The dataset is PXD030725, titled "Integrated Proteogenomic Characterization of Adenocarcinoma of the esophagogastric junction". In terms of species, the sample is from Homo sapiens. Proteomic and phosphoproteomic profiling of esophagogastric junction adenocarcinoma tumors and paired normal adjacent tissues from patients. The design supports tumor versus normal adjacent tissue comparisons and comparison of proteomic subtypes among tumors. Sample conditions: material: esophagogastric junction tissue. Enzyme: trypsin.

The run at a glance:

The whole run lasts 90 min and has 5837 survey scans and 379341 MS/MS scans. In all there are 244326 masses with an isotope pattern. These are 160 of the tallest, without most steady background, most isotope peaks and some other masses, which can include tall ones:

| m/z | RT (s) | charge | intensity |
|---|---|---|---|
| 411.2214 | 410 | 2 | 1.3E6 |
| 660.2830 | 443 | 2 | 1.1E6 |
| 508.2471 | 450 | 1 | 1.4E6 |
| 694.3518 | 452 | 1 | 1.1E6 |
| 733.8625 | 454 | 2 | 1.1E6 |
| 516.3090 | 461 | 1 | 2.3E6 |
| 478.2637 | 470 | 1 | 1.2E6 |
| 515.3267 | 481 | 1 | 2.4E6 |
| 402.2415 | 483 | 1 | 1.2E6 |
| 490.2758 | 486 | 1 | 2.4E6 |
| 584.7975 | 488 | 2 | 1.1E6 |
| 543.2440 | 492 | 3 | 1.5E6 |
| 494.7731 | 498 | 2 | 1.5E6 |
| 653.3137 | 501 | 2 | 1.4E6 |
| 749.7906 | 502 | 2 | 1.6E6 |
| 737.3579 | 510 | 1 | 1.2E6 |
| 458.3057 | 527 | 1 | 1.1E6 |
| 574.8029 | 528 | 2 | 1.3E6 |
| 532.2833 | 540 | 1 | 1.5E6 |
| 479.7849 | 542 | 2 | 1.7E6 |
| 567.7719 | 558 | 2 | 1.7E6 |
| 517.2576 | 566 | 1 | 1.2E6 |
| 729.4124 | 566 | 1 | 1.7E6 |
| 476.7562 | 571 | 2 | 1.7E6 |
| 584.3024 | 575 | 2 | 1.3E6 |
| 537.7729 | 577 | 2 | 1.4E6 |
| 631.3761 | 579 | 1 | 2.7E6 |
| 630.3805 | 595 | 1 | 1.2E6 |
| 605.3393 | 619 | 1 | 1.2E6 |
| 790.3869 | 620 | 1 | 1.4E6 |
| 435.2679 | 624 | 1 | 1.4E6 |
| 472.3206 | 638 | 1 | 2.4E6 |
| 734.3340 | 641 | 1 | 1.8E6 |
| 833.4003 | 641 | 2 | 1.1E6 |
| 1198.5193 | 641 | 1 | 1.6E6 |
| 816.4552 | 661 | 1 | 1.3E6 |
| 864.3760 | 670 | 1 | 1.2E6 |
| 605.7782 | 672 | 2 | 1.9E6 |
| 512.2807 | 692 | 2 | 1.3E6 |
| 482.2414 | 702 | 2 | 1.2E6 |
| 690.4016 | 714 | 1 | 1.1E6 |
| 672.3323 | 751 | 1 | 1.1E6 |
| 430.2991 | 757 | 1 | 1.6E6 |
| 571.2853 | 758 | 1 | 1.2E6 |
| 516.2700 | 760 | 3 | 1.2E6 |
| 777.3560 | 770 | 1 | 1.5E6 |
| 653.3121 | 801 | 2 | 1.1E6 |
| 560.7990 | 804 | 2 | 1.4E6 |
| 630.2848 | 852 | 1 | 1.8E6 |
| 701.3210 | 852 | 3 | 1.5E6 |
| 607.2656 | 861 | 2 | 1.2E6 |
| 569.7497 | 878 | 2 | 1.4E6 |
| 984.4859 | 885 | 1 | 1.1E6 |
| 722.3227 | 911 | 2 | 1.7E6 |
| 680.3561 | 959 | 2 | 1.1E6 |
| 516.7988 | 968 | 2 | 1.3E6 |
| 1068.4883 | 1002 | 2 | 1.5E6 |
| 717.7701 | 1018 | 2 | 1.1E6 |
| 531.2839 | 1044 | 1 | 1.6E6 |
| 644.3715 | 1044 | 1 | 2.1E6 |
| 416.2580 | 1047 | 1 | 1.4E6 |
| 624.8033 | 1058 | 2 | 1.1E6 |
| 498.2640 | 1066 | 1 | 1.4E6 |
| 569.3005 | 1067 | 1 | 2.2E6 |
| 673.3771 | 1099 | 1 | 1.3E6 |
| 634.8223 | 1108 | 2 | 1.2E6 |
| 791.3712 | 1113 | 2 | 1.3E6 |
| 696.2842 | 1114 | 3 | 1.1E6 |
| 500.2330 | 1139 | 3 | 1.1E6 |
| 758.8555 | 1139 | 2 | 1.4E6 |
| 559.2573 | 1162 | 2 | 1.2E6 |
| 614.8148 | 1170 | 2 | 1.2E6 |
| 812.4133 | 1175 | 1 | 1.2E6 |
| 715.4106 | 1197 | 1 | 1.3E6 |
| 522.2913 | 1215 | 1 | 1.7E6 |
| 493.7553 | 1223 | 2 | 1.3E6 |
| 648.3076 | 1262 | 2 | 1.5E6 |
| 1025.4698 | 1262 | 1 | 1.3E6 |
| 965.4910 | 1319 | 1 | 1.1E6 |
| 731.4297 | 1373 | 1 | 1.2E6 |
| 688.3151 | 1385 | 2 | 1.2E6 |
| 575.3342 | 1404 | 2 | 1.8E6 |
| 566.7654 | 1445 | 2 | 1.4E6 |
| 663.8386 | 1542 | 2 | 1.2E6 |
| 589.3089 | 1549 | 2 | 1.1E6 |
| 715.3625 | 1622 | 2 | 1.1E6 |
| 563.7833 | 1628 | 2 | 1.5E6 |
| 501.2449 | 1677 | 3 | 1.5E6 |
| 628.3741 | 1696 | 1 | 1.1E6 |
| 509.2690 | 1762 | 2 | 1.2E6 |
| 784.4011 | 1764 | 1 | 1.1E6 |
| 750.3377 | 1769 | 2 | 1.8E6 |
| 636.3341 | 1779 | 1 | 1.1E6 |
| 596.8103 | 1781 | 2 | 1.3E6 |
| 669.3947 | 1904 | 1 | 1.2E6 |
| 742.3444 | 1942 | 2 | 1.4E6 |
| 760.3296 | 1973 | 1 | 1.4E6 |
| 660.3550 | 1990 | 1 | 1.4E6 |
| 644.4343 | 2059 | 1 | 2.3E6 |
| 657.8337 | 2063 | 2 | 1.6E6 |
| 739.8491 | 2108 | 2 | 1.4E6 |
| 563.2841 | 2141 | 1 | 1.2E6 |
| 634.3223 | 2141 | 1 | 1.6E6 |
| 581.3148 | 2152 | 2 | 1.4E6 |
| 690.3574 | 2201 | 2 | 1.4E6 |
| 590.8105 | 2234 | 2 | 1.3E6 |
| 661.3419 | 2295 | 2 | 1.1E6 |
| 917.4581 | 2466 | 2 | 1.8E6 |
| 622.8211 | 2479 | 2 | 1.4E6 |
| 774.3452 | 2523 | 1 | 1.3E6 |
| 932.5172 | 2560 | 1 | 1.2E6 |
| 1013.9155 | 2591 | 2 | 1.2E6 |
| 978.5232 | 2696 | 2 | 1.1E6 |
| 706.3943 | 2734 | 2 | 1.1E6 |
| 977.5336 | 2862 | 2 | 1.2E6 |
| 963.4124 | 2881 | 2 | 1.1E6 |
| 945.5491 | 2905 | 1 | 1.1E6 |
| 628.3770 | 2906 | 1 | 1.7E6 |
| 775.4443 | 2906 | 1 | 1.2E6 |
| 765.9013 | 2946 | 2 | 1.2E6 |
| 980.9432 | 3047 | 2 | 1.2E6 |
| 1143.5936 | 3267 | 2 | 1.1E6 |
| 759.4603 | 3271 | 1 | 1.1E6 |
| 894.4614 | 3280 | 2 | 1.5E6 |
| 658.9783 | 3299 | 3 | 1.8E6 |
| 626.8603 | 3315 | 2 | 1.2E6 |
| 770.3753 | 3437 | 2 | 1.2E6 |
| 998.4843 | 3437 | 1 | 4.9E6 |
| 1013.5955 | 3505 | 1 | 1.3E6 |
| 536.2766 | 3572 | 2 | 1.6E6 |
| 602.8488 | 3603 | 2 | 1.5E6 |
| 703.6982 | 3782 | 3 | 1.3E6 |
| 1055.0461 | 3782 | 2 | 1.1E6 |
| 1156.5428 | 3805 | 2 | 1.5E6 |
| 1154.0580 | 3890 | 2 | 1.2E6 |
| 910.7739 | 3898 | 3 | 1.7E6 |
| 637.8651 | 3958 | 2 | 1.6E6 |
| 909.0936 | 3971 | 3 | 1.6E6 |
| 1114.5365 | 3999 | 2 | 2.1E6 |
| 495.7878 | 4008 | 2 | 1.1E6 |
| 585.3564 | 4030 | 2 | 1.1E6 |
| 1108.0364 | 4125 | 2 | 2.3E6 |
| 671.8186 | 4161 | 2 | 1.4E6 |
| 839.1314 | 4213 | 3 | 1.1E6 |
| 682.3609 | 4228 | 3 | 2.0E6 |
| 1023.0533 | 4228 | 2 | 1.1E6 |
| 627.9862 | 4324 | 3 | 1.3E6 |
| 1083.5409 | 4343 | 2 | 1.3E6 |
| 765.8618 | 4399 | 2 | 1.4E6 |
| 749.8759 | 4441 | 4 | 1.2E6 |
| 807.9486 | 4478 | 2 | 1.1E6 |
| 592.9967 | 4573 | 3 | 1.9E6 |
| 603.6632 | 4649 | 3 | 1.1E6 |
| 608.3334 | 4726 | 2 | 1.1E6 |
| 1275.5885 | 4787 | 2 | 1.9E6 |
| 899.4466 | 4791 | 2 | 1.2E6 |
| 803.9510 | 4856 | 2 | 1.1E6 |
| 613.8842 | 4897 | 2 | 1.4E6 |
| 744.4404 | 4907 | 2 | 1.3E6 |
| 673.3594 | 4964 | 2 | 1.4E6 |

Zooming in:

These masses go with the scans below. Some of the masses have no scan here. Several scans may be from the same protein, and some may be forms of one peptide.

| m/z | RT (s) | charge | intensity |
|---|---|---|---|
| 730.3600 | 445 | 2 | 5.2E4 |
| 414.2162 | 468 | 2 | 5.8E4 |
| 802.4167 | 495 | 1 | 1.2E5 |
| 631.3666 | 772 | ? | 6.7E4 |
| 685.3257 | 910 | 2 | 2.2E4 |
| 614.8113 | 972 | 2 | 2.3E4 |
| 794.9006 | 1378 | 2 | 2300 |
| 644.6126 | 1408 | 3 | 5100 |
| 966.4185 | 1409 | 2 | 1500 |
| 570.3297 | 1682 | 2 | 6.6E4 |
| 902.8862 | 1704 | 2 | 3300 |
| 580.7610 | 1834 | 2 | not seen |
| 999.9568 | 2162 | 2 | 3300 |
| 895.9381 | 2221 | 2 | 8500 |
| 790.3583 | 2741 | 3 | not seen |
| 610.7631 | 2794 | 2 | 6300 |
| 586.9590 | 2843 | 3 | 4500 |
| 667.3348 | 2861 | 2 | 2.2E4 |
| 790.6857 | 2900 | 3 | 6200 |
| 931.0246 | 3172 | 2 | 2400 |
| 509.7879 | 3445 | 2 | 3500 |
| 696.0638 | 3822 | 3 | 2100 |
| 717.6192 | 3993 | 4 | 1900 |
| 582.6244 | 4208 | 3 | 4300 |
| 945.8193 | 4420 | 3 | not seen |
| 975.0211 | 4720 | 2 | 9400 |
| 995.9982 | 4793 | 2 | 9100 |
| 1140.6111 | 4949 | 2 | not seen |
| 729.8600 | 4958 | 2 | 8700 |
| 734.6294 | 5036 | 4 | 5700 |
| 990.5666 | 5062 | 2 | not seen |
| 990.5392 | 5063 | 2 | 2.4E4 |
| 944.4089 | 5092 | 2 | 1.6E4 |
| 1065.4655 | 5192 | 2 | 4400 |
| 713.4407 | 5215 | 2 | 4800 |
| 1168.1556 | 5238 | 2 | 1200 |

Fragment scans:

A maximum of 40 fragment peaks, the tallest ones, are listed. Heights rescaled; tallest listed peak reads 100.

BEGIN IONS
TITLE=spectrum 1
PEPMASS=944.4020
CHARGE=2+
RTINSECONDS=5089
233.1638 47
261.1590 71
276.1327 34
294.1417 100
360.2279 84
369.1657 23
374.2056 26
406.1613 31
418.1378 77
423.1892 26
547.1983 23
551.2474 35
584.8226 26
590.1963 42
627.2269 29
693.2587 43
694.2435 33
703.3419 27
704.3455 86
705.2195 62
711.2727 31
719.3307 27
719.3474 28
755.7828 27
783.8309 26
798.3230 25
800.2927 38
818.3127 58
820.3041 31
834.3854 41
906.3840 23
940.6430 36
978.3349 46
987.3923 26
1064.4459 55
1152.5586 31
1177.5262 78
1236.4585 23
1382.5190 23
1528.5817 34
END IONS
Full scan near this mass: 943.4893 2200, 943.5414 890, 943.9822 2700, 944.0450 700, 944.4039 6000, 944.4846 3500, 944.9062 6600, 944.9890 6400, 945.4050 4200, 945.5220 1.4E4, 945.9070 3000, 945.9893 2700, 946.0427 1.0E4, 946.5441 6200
Sequence: FLVPDMMDDIC[+57.0215]QEQF
How sure: 0.99
Could also be: n/a
Fragment matches:
233.1638: a2+
261.1590: b2+
276.1327: y2-H2O+
294.1417: y2+
360.2279: b3+
406.1613: y3-NH3+
418.1378: int C[+57.0215]QE
423.1892: y3+
551.2474: y4+
590.1963: int PDMMD
693.2587: y5-H2O+
694.2435: y5-NH3+
703.3419: b6+
705.2195: int PDMMDD
711.2727: y5+
834.3854: b7+
1064.4459: b9+
1177.5262: b10+
1528.5817: y12+

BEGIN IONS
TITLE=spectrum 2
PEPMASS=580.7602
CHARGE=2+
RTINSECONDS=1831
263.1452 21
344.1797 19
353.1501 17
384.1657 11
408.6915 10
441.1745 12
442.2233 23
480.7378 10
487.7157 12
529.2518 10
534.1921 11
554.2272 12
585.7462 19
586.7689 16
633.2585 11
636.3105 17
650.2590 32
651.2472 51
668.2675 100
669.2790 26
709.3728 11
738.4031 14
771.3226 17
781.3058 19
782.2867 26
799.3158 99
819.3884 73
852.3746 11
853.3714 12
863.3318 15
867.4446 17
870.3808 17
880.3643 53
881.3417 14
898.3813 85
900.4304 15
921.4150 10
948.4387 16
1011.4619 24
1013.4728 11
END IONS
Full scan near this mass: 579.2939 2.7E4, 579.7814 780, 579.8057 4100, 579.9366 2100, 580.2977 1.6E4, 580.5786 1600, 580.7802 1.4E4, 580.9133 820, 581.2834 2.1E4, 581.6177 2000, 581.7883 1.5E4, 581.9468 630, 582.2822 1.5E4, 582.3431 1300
Sequence: QHSNSNMVIM
How sure: 0.99
Could also be: n/a
Fragment matches:
263.1452: y2+
353.1501: b3+
441.1745: b8-NH3++
554.2272: b5+
650.2590: b6-H2O+
651.2472: b6-NH3+
668.2675: b6+
781.3058: b7-H2O+
782.2867: b7-NH3+
799.3158: b7+
870.3808: a8+
880.3643: b8-H2O+
881.3417: b8-NH3+
898.3813: b8+
1011.4619: b9+

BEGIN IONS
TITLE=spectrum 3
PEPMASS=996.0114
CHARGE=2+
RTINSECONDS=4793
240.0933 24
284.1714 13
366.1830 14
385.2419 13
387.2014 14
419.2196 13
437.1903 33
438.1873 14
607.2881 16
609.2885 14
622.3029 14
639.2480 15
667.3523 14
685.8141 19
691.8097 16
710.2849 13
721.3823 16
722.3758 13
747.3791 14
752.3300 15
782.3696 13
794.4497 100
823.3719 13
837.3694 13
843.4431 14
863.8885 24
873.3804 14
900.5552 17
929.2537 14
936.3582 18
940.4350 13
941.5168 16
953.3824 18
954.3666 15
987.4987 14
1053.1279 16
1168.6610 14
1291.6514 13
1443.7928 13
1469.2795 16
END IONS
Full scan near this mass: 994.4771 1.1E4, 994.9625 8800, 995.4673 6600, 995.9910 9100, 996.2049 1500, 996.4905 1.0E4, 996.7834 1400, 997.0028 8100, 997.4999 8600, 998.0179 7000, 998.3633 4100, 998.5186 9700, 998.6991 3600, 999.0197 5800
Sequence: LMATMFQNLFPSINVHK
How sure: 0.90
Could also be: n/a
Fragment matches:
284.1714: y2+
794.4497: y7+
823.3719: b7+
941.5168: y8+
987.4987: prec-NH3++
1168.6610: y10+
1443.7928: y12+

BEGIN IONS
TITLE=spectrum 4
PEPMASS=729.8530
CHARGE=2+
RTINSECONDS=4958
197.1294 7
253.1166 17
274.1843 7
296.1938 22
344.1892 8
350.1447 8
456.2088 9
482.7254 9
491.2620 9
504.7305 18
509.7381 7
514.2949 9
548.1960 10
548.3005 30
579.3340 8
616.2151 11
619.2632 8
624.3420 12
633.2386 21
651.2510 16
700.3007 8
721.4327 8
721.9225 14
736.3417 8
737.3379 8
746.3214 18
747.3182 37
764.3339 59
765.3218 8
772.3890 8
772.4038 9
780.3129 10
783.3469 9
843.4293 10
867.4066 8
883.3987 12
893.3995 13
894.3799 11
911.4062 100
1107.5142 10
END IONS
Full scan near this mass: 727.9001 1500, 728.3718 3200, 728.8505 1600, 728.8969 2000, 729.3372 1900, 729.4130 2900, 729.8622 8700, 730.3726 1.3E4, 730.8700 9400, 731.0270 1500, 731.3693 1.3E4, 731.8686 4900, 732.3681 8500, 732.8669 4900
Sequence: QFC[+57.0215]QSLFPVVAY
How sure: 0.90
Could also be: n/a
Fragment matches:
253.1166: y2+
296.1938: int PVV
548.3005: y5+
633.2386: b5-H2O+
651.2510: b5+
736.3417: a6+
746.3214: b6-H2O+
747.3182: b6-NH3+
764.3339: b6+
893.3995: b7-H2O+
894.3799: b7-NH3+
911.4062: b7+
1107.5142: b9+

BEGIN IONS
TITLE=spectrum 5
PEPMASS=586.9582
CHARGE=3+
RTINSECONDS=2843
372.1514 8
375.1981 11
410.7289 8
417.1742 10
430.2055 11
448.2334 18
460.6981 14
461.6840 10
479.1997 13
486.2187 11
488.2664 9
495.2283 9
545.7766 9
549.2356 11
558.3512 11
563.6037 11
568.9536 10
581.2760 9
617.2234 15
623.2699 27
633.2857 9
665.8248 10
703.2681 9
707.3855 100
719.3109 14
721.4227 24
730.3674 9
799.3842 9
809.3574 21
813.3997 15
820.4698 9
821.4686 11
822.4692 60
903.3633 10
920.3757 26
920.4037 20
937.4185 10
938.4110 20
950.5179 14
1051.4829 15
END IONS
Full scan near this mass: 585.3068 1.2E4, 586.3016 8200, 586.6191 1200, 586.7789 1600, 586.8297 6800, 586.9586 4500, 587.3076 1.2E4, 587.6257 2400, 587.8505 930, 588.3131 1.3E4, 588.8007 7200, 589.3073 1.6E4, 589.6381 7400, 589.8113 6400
Sequence: QHEVEWQTYQGILK
How sure: 0.90
Could also be: n/a
Fragment matches:
460.6981: b7-NH3++
558.3512: y5+
623.2699: b5+
721.4227: y6+
809.3574: b6+
822.4692: y7+
920.3757: b7-NH3+
937.4185: b7+
950.5179: y8+

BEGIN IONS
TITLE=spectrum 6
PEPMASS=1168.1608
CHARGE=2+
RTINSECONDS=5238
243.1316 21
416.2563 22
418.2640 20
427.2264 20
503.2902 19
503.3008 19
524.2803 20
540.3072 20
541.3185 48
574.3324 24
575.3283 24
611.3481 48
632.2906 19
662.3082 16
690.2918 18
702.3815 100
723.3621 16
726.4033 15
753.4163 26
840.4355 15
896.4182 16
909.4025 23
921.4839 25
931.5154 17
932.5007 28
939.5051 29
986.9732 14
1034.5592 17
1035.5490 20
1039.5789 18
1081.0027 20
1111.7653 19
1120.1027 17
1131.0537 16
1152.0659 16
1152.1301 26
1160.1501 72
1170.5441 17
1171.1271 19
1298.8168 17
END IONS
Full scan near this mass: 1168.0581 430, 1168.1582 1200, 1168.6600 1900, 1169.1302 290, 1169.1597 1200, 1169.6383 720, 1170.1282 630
Sequence: QINALANNVLQLLDIQASQLR
How sure: 0.55
Could also be: n/a
Fragment matches:
416.2563: y3+
427.2264: b4+
503.2902: y4+
540.3072: b5+
574.3324: y5+
611.3481: b6+
702.3815: y6+
921.4839: b9-NH3+
1034.5592: b10-NH3+

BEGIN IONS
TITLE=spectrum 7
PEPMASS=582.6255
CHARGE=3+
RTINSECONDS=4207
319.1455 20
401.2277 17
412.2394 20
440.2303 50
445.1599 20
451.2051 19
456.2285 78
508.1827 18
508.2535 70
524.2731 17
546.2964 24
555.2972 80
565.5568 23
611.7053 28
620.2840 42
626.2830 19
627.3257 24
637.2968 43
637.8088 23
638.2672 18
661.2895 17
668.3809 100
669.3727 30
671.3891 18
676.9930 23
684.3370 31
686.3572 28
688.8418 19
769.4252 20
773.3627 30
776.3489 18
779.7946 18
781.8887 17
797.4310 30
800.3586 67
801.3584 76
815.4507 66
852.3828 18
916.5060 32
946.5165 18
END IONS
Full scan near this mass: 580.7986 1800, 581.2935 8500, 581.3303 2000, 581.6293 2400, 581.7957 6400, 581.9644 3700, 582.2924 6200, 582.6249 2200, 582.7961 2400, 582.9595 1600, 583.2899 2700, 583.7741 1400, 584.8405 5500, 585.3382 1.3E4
Sequence: IAWTVNDMFIVGSHR
How sure: 0.90
Could also be: n/a
Fragment matches:
456.2285: y4+
508.1827: int NDMF
555.2972: y5+
668.3809: y6+
797.4310: y7-H2O+
815.4507: y7+

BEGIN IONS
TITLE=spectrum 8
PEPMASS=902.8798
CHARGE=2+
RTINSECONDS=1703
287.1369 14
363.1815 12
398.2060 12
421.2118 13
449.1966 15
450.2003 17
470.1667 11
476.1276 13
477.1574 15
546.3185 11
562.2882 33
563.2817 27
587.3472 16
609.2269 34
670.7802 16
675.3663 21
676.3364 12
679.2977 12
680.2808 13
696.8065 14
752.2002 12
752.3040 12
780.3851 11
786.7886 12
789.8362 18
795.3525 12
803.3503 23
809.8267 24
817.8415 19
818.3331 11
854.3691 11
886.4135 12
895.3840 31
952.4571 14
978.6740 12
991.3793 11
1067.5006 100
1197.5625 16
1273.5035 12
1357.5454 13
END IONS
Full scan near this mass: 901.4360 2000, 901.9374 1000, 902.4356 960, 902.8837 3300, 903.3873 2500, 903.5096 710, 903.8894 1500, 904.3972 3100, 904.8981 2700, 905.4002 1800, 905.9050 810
Sequence: VADYC[+57.0215]EN[+0.9840]NYIQATDK
How sure: 0.90
Could also be: VADYC[+57.0215]ENN[+0.9840]YIQATDK - 0.05
These differ only in where the modification sits.
Fragment matches for the leading candidate:
363.1815: y3+
449.1966: b4+
562.2882: y5+
609.2269: b5+
675.3663: y6+
817.8415: y13++
952.4571: y8+
1067.5006: y9+

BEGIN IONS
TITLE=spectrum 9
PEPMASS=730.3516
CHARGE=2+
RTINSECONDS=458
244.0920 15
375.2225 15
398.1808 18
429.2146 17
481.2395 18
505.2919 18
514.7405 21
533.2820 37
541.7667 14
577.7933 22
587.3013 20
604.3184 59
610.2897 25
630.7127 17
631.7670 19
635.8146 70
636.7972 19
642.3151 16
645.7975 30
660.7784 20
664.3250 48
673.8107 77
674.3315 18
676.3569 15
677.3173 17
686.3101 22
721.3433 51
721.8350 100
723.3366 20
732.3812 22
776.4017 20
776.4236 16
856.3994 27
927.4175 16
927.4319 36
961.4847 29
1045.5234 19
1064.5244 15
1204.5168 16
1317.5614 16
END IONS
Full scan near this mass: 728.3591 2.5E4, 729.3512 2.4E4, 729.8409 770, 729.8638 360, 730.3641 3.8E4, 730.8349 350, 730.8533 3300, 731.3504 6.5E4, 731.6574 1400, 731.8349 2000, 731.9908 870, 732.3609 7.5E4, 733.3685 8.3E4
Sequence: IGPQHAATNATHAGN
How sure: 0.99
Could also be: n/a
Fragment matches:
244.0920: y3-NH3+
398.1808: y4+
481.2395: b10++
533.2820: b5+
587.3013: b6-NH3+
604.3184: b6+
635.8146: b13++
636.7972: y13-NH3++
664.3250: b14++
673.8107: y14++
721.3433: prec-H2O++
721.8350: prec-NH3++
776.4017: b8+
856.3994: y9+
927.4319: y10+
961.4847: b10+

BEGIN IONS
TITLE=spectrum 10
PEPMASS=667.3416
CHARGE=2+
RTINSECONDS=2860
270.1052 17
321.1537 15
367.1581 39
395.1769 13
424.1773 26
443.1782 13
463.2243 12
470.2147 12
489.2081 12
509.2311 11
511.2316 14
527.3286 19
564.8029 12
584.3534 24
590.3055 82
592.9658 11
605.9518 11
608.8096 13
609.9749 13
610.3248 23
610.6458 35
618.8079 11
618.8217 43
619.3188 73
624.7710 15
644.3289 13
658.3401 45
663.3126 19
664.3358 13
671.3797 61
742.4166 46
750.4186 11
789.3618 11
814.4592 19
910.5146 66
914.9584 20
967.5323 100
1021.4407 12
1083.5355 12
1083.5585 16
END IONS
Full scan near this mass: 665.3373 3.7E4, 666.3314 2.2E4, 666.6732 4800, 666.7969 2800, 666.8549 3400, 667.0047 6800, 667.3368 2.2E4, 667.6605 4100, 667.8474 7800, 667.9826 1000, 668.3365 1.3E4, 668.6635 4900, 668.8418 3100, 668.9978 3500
Sequence: PGPDGPAASGPAAIR
How sure: 0.99
Could also be: n/a
Fragment matches:
270.1052: int GPD
367.1581: b4+
424.1773: b5+
509.2311: int PDGPAA
527.3286: y5+
584.3534: y6+
590.3055: y13++
618.8217: y14++
658.3401: prec-H2O++
663.3126: b8+
671.3797: y7+
742.4166: y8+
789.3618: b10-H2O+
910.5146: y10+
967.5323: y11+

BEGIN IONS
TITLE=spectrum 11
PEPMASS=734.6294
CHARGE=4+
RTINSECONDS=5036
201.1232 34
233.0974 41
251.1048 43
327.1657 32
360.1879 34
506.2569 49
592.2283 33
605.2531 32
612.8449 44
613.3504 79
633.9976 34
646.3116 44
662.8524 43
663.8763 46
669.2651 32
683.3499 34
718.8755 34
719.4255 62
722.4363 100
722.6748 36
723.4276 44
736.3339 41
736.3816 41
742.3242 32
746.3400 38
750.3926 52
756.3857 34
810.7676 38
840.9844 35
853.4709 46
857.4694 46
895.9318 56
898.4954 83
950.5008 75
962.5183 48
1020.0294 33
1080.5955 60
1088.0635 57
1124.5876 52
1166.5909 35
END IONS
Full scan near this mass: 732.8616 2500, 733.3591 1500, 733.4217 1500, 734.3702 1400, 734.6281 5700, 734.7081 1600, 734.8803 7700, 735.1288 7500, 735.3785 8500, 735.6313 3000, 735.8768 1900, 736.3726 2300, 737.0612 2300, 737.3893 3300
Sequence: SIMSSAIAYLC[+57.0215]GHLHTLGGLMPVLHTR
How sure: 0.60
Could also be: n/a
Fragment matches:
201.1232: b2+
722.4363: y6+
810.7676: y22+++
853.4709: y7+
1080.5955: y10+
1088.0635: y19++

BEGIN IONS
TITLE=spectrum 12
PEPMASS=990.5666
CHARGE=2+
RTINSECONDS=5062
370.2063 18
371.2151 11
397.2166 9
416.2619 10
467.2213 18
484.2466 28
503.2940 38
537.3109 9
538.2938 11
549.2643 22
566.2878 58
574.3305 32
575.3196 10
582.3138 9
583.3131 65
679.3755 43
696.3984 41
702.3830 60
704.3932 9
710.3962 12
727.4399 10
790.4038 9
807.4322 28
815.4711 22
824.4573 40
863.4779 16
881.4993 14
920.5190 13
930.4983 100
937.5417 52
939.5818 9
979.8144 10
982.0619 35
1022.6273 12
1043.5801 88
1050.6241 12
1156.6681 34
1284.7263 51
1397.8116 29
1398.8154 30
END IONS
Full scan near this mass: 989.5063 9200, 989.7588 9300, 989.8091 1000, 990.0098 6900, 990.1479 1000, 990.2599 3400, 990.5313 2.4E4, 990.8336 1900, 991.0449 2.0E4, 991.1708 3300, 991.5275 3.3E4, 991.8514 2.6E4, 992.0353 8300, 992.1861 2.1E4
Sequence: ALANNVLQLLDIQASQLR
How sure: 0.99
Could also be: n/a
Fragment matches:
370.2063: b4+
416.2619: y3+
467.2213: b5-NH3+
484.2466: b5+
503.2940: y4+
566.2878: b6-NH3+
574.3305: y5+
583.3131: b6+
679.3755: b7-NH3+
696.3984: b7+
702.3830: y6+
807.4322: b8-NH3+
815.4711: y7+
824.4573: b8+
920.5190: b9-NH3+
930.4983: y8+
937.5417: b9+
982.0619: prec-NH3++
1022.6273: a10+
1043.5801: y9+
1050.6241: b10+
1156.6681: y10+
1284.7263: y11+
1397.8116: y12+
1398.8154: y12+ M+1

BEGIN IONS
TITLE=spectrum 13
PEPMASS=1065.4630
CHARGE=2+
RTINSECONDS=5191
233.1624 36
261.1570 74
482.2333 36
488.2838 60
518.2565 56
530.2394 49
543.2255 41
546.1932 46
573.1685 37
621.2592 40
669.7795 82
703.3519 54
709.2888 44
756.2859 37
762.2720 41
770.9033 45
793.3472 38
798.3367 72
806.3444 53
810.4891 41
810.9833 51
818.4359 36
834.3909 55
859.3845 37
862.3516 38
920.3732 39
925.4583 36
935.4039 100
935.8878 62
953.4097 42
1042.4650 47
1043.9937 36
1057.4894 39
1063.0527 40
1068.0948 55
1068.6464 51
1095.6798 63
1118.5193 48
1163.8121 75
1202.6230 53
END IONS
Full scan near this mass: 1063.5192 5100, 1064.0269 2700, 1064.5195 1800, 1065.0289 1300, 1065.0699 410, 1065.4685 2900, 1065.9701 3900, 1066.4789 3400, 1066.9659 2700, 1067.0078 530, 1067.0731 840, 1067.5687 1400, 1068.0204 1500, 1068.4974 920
Relative to scan 1, this peptide measures about 242.12 Da heavier. Shared peaks include scan 1's b2+, b6+ and b7+. Shifted by that mass: scan 1's y5+ to 953.4097 (y7+ here).
Sequence: FLVPDMMDDIC[+57.0215]QEQFLE
How sure: 0.60
Could also be: n/a
Fragment matches:
233.1624: a2+
261.1570: b2+
518.2565: y4-H2O+
703.3519: b6+
834.3909: b7+
935.4039: y7-H2O+
953.4097: y7+

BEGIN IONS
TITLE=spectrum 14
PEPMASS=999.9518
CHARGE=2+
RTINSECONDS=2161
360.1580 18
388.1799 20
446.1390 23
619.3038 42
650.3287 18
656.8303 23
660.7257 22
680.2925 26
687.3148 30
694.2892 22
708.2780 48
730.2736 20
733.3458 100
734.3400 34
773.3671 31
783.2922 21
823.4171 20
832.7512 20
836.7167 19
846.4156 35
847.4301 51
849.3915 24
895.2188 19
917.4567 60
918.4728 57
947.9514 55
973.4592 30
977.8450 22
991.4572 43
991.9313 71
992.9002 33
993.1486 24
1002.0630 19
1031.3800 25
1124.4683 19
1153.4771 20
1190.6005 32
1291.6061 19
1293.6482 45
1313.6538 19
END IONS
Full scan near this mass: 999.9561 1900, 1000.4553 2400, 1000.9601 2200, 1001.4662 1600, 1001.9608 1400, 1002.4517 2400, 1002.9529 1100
Sequence: VSDGGEYTC[+57.0215]IAINQAGESK
How sure: 0.90
Could also be: n/a
Fragment matches:
619.3038: y6+
708.2780: b7+
733.3458: y7+
846.4156: y8+
849.3915: y16++
917.4567: y9+
991.4572: prec-NH3++
1153.4771: b11+
1190.6005: y11+
1291.6061: y12+

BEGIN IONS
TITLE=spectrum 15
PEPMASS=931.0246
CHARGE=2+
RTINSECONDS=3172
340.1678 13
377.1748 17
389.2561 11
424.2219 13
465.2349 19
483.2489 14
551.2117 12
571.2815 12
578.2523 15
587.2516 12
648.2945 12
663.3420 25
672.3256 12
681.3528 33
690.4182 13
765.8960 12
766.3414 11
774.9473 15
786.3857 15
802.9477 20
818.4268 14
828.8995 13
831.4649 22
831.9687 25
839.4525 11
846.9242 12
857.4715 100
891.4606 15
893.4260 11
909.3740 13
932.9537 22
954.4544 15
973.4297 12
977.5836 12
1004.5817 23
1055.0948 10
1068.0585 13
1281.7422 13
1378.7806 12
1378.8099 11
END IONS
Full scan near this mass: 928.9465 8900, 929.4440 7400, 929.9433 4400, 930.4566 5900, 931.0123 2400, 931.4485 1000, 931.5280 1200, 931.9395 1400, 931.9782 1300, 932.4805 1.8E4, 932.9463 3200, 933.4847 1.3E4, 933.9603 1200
Sequence: TVGGPAPTPLLPPSATASVK
How sure: 0.60
Could also be: n/a
Fragment matches:
483.2489: b6+
663.3420: b8-H2O+
681.3528: b8+
839.4525: y9-H2O+
857.4715: y9+
1004.5817: b11+
1281.7422: y13+
1378.7806: y14+

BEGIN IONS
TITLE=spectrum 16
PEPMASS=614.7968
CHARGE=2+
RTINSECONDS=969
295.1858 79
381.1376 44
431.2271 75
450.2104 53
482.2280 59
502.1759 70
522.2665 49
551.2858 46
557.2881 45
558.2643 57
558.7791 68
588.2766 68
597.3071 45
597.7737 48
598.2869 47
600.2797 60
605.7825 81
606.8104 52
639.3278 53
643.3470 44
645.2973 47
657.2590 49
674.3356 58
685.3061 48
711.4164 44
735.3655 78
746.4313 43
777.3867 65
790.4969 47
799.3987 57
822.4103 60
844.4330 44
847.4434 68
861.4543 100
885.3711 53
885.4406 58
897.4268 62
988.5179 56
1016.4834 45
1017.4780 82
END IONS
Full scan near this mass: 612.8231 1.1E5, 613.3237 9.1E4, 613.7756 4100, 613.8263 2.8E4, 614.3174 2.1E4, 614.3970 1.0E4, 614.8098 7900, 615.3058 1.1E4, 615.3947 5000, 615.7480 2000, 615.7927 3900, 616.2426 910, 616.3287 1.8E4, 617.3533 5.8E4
Sequence: no reliable match

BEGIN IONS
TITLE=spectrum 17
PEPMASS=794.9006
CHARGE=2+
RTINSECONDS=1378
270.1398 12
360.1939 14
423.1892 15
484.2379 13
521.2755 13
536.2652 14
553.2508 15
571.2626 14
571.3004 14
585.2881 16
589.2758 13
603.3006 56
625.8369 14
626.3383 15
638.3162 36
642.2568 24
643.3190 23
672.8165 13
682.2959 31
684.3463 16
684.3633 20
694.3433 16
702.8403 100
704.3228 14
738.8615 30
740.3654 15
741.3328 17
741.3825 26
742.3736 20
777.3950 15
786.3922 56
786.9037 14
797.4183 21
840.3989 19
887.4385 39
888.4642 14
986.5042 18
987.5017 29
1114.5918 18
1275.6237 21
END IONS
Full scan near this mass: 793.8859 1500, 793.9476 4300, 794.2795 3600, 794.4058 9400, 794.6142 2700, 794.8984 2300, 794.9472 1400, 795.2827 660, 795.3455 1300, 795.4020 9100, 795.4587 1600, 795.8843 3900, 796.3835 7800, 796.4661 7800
Sequence: LAETSTVFHQNDVK
How sure: 0.90
Could also be: n/a
Fragment matches:
484.2379: b5-H2O+
585.2881: b6-H2O+
603.3006: b6+
638.3162: y11++
684.3633: b7-H2O+
702.8403: y12++
740.3654: y6+
786.3922: prec-NH3++
887.4385: y7+
986.5042: b9+
1275.6237: y11+

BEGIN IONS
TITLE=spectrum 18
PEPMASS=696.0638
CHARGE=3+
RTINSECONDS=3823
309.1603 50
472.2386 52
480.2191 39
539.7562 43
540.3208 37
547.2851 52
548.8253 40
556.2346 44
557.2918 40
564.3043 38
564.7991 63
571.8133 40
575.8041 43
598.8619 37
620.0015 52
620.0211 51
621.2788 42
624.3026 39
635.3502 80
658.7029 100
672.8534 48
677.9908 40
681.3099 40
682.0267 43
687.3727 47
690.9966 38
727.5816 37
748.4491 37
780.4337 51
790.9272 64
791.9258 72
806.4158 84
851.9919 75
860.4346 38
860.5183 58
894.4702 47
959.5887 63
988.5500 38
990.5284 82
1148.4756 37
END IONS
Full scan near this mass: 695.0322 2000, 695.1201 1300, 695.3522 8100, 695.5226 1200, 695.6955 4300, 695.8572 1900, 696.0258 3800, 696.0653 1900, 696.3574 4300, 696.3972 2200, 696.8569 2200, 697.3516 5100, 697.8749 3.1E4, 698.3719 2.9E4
Sequence: IDGVHLGQAVHVSGPIFVLK
How sure: 0.90
Could also be: n/a
Fragment matches:
540.3208: y10-NH3++
548.8253: y10++
564.3043: b11++
620.0211: y18+++
635.3502: b6+
790.9272: b16++
860.5183: y8+
959.5887: y9+
990.5284: b10+

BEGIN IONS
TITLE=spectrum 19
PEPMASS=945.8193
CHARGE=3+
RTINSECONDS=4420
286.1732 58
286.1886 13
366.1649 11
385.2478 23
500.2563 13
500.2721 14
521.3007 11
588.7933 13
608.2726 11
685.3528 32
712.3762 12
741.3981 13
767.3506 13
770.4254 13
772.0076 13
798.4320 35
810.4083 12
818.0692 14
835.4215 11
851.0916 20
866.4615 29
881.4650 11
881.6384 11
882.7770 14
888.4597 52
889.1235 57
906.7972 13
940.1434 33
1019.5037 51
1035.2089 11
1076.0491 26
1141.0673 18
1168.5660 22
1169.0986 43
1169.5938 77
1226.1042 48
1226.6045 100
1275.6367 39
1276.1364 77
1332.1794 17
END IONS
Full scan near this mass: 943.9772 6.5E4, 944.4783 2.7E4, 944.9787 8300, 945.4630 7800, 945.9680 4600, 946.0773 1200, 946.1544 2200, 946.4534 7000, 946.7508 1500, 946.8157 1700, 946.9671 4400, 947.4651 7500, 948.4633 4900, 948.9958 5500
Sequence: TALVDGQIFC[+57.0215]LHGGLSPSIDTLDHIR
How sure: 0.90
Could also be: n/a
Fragment matches:
286.1732: b3+
385.2478: b4+
500.2721: b5+
685.3528: b7+
712.3762: y13++
798.4320: b8+
835.4215: b16++
888.4597: y24+++
940.1434: prec-NH3+++
1019.5037: y18++
1076.0491: y19++
1226.1042: y22++
1226.6045: y22++ M+1
1275.6367: y23++
1276.1364: y23++ M+1
1332.1794: y24++

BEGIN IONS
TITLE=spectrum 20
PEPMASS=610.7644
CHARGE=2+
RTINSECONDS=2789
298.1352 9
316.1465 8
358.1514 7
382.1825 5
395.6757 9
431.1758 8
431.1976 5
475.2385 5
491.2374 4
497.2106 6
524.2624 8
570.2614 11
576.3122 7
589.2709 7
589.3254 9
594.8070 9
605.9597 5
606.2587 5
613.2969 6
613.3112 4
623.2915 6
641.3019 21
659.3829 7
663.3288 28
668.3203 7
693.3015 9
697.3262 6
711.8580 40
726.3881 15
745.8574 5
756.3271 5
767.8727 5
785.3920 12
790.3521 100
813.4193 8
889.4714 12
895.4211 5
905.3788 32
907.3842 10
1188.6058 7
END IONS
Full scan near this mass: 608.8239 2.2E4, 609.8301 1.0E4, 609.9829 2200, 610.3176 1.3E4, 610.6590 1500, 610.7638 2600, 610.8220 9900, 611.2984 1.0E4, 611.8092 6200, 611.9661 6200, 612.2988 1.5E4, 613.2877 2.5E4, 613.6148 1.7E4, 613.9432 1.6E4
Sequence: DSLDPSFTHAM
How sure: 0.99
Could also be: n/a
Fragment matches:
298.1352: b3-H2O+
316.1465: b3+
358.1514: y3+
395.6757: y7++
431.1758: b4+
570.2614: int PSFTH
606.2587: y5+
641.3019: int PSFTHA
693.3015: y6+
790.3521: y7+
905.3788: y8+

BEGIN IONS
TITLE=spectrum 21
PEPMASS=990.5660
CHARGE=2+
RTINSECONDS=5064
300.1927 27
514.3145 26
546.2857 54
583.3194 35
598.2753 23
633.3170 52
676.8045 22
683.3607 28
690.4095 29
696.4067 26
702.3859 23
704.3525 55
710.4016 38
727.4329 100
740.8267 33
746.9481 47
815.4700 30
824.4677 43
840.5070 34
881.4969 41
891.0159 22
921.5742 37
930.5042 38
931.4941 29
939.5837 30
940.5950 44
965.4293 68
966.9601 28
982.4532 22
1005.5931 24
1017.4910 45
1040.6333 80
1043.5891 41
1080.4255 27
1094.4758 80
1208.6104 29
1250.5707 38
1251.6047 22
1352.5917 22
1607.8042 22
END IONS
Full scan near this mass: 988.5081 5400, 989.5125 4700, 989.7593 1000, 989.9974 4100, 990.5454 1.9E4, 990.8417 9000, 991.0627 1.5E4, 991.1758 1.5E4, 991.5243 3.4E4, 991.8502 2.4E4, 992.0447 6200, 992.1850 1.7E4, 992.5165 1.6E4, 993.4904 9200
The same precursor as scan 12 and at about the same time. Recurring here: scan 12's b6+, b7+, b8+, y6+, y7+, y8+ and y9+.
Sequence: ALANNVLQLLDIQASQLR
How sure: 0.90
Could also be: n/a
Fragment matches:
583.3194: b6+
690.4095: y12-H2O++
696.4067: b7+
702.3859: y6+
815.4700: y7+
824.4677: b8+
930.5042: y8+
1043.5891: y9+

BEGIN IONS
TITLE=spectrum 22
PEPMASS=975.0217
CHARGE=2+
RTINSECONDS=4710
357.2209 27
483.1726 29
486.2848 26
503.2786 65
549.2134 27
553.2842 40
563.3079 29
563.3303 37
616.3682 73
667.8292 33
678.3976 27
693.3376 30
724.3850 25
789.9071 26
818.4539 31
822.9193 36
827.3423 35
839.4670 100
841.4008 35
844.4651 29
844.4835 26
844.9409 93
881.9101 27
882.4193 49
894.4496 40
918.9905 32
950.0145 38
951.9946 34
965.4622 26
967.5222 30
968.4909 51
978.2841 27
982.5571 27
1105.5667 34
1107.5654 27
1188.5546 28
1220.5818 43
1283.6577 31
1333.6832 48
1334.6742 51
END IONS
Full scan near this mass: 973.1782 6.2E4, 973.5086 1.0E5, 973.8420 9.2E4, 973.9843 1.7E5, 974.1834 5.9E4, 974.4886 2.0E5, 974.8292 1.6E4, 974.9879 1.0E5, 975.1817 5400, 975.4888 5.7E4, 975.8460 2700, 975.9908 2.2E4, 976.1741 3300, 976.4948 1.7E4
Sequence: LFLELLDHEYLTSTVR
How sure: 0.99
Could also be: n/a
Fragment matches:
357.2209: y3-H2O+
503.2786: b4+
553.2842: y9++
563.3079: y5+
616.3682: b5+
839.4670: y7+
844.4835: b7+
844.9409: y14++
968.4909: y8+
1105.5667: y9+
1220.5818: y10+
1333.6832: y11+

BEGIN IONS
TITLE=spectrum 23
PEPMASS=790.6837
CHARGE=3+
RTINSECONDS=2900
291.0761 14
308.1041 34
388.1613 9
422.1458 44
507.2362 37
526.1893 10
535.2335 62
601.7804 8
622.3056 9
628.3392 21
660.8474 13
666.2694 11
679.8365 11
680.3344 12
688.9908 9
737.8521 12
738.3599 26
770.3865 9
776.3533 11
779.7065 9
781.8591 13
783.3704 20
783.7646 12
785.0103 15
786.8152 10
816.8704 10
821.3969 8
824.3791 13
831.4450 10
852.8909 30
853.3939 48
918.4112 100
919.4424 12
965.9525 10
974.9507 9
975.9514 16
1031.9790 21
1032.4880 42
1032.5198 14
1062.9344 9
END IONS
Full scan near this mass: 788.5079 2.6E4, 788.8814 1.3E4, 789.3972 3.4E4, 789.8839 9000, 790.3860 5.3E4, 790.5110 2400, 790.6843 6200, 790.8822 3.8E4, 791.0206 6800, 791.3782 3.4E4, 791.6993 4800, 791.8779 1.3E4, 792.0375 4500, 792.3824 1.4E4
Sequence: FC[+57.0215]NIMGSSN[+0.9840]GVDQEHFSNVVK
How sure: 0.80
Could also be: FC[+57.0215]NIMGSSNGVDQEHFSN[+0.9840]VVK - 0.10
These differ only in where the modification sits.
Fragment matches for the leading candidate:
308.1041: b2+
388.1613: int C[+57.0215]NI
422.1458: b3+
507.2362: a4+
535.2335: b4+
666.2694: b5+
679.8365: y12++
680.3344: y12++ M+1
785.0103: prec-NH3+++
824.3791: y15++
852.8909: y16++
853.3939: y16++ M+1
918.4112: y17++
965.9525: y18-H2O++
974.9507: y18++
1031.9790: y19++
1032.4880: y19++ M+1
1062.9344: b19++

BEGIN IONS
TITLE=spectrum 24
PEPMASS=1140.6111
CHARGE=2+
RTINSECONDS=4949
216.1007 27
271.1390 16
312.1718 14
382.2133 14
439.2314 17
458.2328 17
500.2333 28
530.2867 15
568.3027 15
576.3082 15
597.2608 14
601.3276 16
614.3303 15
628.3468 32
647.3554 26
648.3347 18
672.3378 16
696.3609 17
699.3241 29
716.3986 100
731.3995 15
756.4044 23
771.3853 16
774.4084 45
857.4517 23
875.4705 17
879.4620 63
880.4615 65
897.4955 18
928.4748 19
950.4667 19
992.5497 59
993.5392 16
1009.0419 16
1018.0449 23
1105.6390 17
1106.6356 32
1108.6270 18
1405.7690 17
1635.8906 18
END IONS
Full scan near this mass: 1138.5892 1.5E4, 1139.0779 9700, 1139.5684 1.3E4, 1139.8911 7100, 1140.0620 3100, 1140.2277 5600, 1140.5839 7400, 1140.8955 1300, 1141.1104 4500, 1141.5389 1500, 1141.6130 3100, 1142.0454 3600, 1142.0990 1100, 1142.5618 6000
Sequence: FVAGSLAGATAQTIIYPMEVLK
How sure: 0.90
Could also be: n/a
Fragment matches:
601.3276: y5-H2O+
628.3468: b7-H2O+
716.3986: y6+
756.4044: b9-H2O+
774.4084: b9+
857.4517: b10-H2O+
875.4705: b10+
879.4620: y7+
880.4615: y7+ M+1
928.4748: b11-H2O+
992.5497: y8+
1009.0419: y20-NH3++
1105.6390: y9+
1405.7690: y12+

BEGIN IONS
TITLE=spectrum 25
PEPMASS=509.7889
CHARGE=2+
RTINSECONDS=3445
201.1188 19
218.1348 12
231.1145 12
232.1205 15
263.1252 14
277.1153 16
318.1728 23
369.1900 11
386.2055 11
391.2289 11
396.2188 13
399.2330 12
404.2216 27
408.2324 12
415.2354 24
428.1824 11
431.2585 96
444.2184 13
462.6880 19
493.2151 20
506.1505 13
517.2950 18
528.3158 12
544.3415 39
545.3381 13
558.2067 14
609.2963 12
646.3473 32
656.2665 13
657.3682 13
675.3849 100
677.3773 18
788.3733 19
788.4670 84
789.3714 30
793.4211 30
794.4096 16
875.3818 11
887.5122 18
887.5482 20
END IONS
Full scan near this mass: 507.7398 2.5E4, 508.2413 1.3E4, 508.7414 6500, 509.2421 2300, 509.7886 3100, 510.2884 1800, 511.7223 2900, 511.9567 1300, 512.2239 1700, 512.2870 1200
Sequence: MVIMLIGNK
How sure: 0.99
Could also be: n/a
Fragment matches:
231.1145: b2+
318.1728: y3+
415.2354: int MLIG
431.2585: y4+
544.3415: y5+
675.3849: y6+
788.4670: y7+
887.5482: y8+

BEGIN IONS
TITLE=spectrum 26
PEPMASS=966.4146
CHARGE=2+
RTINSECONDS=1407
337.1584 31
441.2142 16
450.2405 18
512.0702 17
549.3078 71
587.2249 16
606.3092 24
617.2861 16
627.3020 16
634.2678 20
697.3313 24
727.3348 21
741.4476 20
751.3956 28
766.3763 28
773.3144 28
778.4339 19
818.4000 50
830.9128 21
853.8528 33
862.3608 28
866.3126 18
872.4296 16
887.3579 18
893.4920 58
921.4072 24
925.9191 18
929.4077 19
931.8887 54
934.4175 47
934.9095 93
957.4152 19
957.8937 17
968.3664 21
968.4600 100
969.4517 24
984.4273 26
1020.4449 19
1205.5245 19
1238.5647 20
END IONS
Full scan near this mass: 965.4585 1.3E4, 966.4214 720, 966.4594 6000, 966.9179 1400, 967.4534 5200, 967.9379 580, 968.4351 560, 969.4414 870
Sequence: AHQLVM[+15.9949]EGYNWC[+57.0215]HDR
How sure: 0.99
Could also be: n/a
Fragment matches:
337.1584: b3+
450.2405: b4+
549.3078: b5+
587.2249: y4+
773.3144: y5+
853.8528: y13-NH3++
862.3608: y13++
887.3579: y6+
957.8937: prec-NH3++

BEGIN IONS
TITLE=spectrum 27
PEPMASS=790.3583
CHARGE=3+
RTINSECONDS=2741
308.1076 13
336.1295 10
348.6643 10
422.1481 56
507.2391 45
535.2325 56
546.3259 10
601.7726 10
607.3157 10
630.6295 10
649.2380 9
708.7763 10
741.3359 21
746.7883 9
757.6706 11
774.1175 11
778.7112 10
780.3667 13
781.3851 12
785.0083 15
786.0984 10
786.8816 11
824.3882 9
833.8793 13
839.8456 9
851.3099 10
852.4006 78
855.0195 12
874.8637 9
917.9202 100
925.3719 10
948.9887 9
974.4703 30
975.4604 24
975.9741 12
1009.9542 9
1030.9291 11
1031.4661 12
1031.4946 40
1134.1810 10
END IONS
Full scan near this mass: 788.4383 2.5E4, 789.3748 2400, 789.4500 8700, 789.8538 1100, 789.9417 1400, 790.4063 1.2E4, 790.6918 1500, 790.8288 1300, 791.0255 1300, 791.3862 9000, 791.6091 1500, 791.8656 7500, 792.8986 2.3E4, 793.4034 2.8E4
Sequence: FC[+57.0215]NIMGSSNGVDQEHFSNVVK
How sure: 0.90
Could also be: n/a
Fragment matches:
308.1076: b2+
422.1481: b3+
507.2391: a4+
535.2325: b4+
546.3259: y5+
649.2380: b5-NH3+
741.3359: y20+++
780.3667: y14++
852.4006: y16++
917.9202: y17++
974.4703: y18++
1031.4946: y19++

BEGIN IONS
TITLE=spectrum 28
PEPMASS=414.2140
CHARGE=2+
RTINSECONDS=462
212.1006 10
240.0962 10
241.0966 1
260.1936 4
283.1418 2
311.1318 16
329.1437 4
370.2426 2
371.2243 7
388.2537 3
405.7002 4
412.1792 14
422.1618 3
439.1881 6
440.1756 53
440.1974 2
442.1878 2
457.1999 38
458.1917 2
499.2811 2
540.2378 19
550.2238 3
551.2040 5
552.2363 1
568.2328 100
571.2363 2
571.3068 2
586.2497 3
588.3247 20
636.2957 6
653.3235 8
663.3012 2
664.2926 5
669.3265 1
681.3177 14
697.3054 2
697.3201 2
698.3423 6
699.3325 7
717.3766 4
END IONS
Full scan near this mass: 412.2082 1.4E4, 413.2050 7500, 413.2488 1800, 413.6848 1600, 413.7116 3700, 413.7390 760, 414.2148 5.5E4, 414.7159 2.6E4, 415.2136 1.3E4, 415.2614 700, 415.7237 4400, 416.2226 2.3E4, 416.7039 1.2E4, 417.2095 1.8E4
Sequence: [-17.0265]-QQEAQLK
How sure: 0.50
Could also be: n/a
Fragment matches:
212.1006: a2+
240.0962: b2+
241.0966: b2+ M+1
260.1936: y2+
311.1318: int QEA-H2O
329.1437: int QEA
370.2426: y3-H2O+
371.2243: y3-NH3+
388.2537: y3+
405.7002: prec-NH3++
412.1792: a4+
422.1618: b4-H2O+
440.1756: b4+
457.1999: int QEAQ
540.2378: a5+
550.2238: b5-H2O+
551.2040: b5-NH3+
568.2328: b5+
571.3068: y5-NH3+
653.3235: a6+
663.3012: b6-H2O+
664.2926: b6-NH3+
681.3177: b6+

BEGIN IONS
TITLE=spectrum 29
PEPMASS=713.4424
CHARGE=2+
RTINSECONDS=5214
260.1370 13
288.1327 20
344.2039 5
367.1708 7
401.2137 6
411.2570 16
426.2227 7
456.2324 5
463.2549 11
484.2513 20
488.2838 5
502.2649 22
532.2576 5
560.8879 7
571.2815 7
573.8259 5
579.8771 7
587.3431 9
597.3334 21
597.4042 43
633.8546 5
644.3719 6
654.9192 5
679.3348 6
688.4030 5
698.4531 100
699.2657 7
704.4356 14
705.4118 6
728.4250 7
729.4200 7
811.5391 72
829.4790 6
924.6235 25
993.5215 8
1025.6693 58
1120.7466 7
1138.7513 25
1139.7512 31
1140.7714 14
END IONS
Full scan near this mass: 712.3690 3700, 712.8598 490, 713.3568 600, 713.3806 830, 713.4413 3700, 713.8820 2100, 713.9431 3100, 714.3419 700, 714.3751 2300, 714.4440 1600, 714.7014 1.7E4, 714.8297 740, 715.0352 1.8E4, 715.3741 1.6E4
Sequence: TWLTLLTPVLIR
How sure: 0.99
Could also be: n/a
Fragment matches:
260.1370: a2+
288.1327: b2+
401.2137: b3+
411.2570: int LTPV
484.2513: b4-H2O+
502.2649: b4+
597.3334: b5-H2O+
597.4042: y5+
698.4531: y6+
704.4356: prec-H2O++
728.4250: b6+
811.5391: y7+
829.4790: b7+
924.6235: y8+
1025.6693: y9+
1120.7466: y10-H2O+
1138.7513: y10+
1139.7512: y10+ M+1

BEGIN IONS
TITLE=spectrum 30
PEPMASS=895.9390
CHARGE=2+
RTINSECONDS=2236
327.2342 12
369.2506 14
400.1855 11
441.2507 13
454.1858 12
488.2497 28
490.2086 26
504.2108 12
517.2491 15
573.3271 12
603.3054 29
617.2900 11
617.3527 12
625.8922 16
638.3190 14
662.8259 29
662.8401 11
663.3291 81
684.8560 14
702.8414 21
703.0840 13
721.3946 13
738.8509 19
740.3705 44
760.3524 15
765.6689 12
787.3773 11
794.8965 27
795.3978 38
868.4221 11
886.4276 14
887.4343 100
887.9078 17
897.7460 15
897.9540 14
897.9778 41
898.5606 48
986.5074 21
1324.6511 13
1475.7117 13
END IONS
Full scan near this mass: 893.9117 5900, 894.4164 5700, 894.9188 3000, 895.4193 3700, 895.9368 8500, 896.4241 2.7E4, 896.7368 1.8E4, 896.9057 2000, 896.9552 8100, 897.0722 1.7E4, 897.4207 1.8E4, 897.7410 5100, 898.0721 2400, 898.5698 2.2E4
Relative to scan 17, this peptide measures about 202.08 Da heavier. The peaks in common include scan 17's y6+, y7+, y11++ and y12++.
Sequence: AMLAETSTVFHQNDVK
How sure: 0.99
Could also be: n/a
Fragment matches:
603.3054: y5+
617.2900: b6+
638.3190: y11++
702.8414: y12++
740.3705: y6+
787.3773: b8-H2O+
794.8965: y14++
795.3978: y14++ M+1
886.4276: b9-H2O+
887.4343: y7+
986.5074: y8+
1475.7117: y13+

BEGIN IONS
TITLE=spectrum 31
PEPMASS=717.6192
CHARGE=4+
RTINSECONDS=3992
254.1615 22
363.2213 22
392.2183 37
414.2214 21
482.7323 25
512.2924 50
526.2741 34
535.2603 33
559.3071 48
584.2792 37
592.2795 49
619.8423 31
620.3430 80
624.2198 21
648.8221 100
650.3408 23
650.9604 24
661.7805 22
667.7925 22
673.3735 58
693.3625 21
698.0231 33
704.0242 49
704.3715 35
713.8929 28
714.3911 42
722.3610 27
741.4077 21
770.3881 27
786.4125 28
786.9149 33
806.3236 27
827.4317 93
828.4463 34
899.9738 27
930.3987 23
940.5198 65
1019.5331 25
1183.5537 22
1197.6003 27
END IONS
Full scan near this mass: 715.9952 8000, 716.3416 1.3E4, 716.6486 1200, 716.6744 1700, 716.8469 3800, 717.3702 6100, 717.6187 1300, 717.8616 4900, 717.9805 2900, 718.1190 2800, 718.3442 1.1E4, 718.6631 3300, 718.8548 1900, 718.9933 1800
Sequence: RPHPAPGPGDSNIFWGLQISDIHLSR
How sure: 0.90
Could also be: n/a
Fragment matches:
254.1615: b2+
363.2213: a3+
414.2214: y7++
482.7323: b10-H2O++
512.2924: y4+
526.2741: y9-NH3++
535.2603: b11++
559.3071: b5+
592.2795: b12++
619.8423: y11++
648.8221: b13++
704.3715: y12-NH3++
722.3610: b14++
770.3881: y21+++
786.4125: y13++
786.9149: y13++ M+1
827.4317: y7+
899.9738: y15++
940.5198: y8+
1183.5537: b12+

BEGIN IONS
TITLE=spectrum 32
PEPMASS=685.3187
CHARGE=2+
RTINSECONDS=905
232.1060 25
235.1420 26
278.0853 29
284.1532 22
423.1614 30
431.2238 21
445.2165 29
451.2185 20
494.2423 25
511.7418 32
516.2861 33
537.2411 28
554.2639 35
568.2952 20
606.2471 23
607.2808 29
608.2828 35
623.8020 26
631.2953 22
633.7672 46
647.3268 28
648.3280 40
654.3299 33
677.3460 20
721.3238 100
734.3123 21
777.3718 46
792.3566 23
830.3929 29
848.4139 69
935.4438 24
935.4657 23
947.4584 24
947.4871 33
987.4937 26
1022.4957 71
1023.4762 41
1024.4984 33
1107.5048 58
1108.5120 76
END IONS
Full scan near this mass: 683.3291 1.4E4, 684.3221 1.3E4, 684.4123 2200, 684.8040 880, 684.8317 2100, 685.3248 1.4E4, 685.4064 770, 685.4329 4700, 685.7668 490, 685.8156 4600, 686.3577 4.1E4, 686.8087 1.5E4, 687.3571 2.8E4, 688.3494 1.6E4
Sequence: YVC[+57.0215]VAENTAGSAK
How sure: 0.90
Could also be: n/a
Fragment matches:
235.1420: a2+
423.1614: b3+
516.2861: y6-H2O+
554.2639: y11++
631.2953: y7-NH3+
648.3280: y7+
777.3718: y8+
830.3929: y9-H2O+
848.4139: y9+
947.4871: y10+
1107.5048: y11+
1108.5120: y11+ M+1

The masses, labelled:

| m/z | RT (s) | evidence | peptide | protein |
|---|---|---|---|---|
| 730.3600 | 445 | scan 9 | IGPQHAATNATHAGN | RAB2A |
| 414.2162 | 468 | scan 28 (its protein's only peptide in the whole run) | [-17.0265]-QQEAQLK (uncertain) | DMRTC2, if the peptide is right (rests on one peptide) |
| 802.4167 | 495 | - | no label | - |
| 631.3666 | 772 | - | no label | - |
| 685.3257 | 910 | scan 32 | YVC[+57.0215]VAENTAGSAK | HMCN1 |
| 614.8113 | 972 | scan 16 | no label | - |
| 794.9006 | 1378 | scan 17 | LAETSTVFHQNDVK | TMEM70 |
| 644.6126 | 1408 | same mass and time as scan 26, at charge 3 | AHQLVM[+15.9949]EGYNWC[+57.0215]HDR | PPP2CA (or a close relative) |
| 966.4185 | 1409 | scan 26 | AHQLVM[+15.9949]EGYNWC[+57.0215]HDR | PPP2CA (or a close relative) |
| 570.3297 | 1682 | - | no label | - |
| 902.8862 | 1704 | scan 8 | VADYC[+57.0215]EN[+0.9840]NYIQATDK (site uncertain) | ABI1 |
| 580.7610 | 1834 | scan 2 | QHSNSNMVIM | RAB2A |
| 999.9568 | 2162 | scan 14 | VSDGGEYTC[+57.0215]IAINQAGESK | HMCN1 |
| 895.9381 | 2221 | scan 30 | AMLAETSTVFHQNDVK | TMEM70 |
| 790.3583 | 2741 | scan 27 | FC[+57.0215]NIMGSSNGVDQEHFSNVVK | TMOD3 |
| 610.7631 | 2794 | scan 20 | DSLDPSFTHAM | KHDRBS1 |
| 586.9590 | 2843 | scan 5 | QHEVEWQTYQGILK | TMEM62 |
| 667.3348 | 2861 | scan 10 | PGPDGPAASGPAAIR | SRM |
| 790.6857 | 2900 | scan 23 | FC[+57.0215]NIMGSSN[+0.9840]GVDQEHFSNVVK (site uncertain) | TMOD3 |
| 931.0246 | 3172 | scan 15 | TVGGPAPTPLLPPSATASVK (uncertain) | KHDRBS1, if the peptide is right |
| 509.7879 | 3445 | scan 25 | MVIMLIGNK | RAB2A (or a close relative) |
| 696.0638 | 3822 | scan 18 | IDGVHLGQAVHVSGPIFVLK | TMEM62 |
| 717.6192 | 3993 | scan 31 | RPHPAPGPGDSNIFWGLQISDIHLSR | TMEM62 |
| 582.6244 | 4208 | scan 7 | IAWTVNDMFIVGSHR | HMCN1 |
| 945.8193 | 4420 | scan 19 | TALVDGQIFC[+57.0215]LHGGLSPSIDTLDHIR | PPP2CA (or a close relative) |
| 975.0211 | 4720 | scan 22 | LFLELLDHEYLTSTVR | AFAP1 |
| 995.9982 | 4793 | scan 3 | LMATMFQNLFPSINVHK | PPAN |
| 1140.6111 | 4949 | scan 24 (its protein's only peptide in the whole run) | FVAGSLAGATAQTIIYPMEVLK | SLC25A23 (rests on one peptide) |
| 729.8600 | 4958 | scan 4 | QFC[+57.0215]QSLFPVVAY | SRM |
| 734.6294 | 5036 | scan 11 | SIMSSAIAYLC[+57.0215]GHLHTLGGLMPVLHTR (uncertain) | TMEM62, if the peptide is right |
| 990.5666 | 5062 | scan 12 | ALANNVLQLLDIQASQLR | ABI1 |
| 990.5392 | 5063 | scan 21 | ALANNVLQLLDIQASQLR | ABI1 |
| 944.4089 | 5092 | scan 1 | FLVPDMMDDIC[+57.0215]QEQF | KHDRBS1 |
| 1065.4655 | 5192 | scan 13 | FLVPDMMDDIC[+57.0215]QEQFLE (uncertain) | KHDRBS1, if the peptide is right |
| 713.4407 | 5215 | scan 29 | TWLTLLTPVLIR | TMEM62 |
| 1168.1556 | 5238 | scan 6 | QINALANNVLQLLDIQASQLR (uncertain) | ABI1, if the peptide is right |

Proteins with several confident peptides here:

- Scans 1 and 20: 2 peptides of KH domain-containing, RNA-binding, signal transduction-associated protein 1 (KHDRBS1, Q07666). These scans cover residues 112-122 and 254-268 of its 443 residues. Scans 13 and 15 may belong here too.
- Scans 2, 9 and 25: 3 peptides of Ras-related protein Rab-2A (RAB2A, P61019). These scans cover residues 106-120 and 187-201 of its 212 residues. 1 of the peptides could also come from a close relative.
- Scans 4 and 10: 2 peptides of Spermidine synthase (SRM, P19623). These scans cover residues 3-17 and 222-233 of its 302 residues.
- Scans 5, 18, 29 and 31: 4 peptides of Transmembrane protein 62 (TMEM62, Q0P6H9). These scans cover residues 43-68, 113-126, 357-376 and 609-620 of its 643 residues. Scan 11 may belong here too.
- Scans 7, 14 and 32: 3 peptides of Hemicentin-1 (HMCN1, Q96RW7). These scans cover residues 643-657, 2941-2953 and 3027-3045 of its 5635 residues.
- Scans 8, 12 and 21: 2 peptides of Abl interactor 1 (ABI1, Q8IZP0). These scans cover residues 29-43 and 67-84 of its 508 residues. Scan 6 may belong here too.
- Scans 17 and 30: 2 peptides of Transmembrane protein 70, mitochondrial (TMEM70, Q9BUB7). These scans cover residues 186-201 of its 260 residues.
- Scans 19 and 26: 2 peptides of Serine/threonine-protein phosphatase 2A catalytic subunit alpha isoform (PPP2CA, P67775). These scans cover residues 156-181 and 240-254 of its 309 residues. Each could also come from a close relative.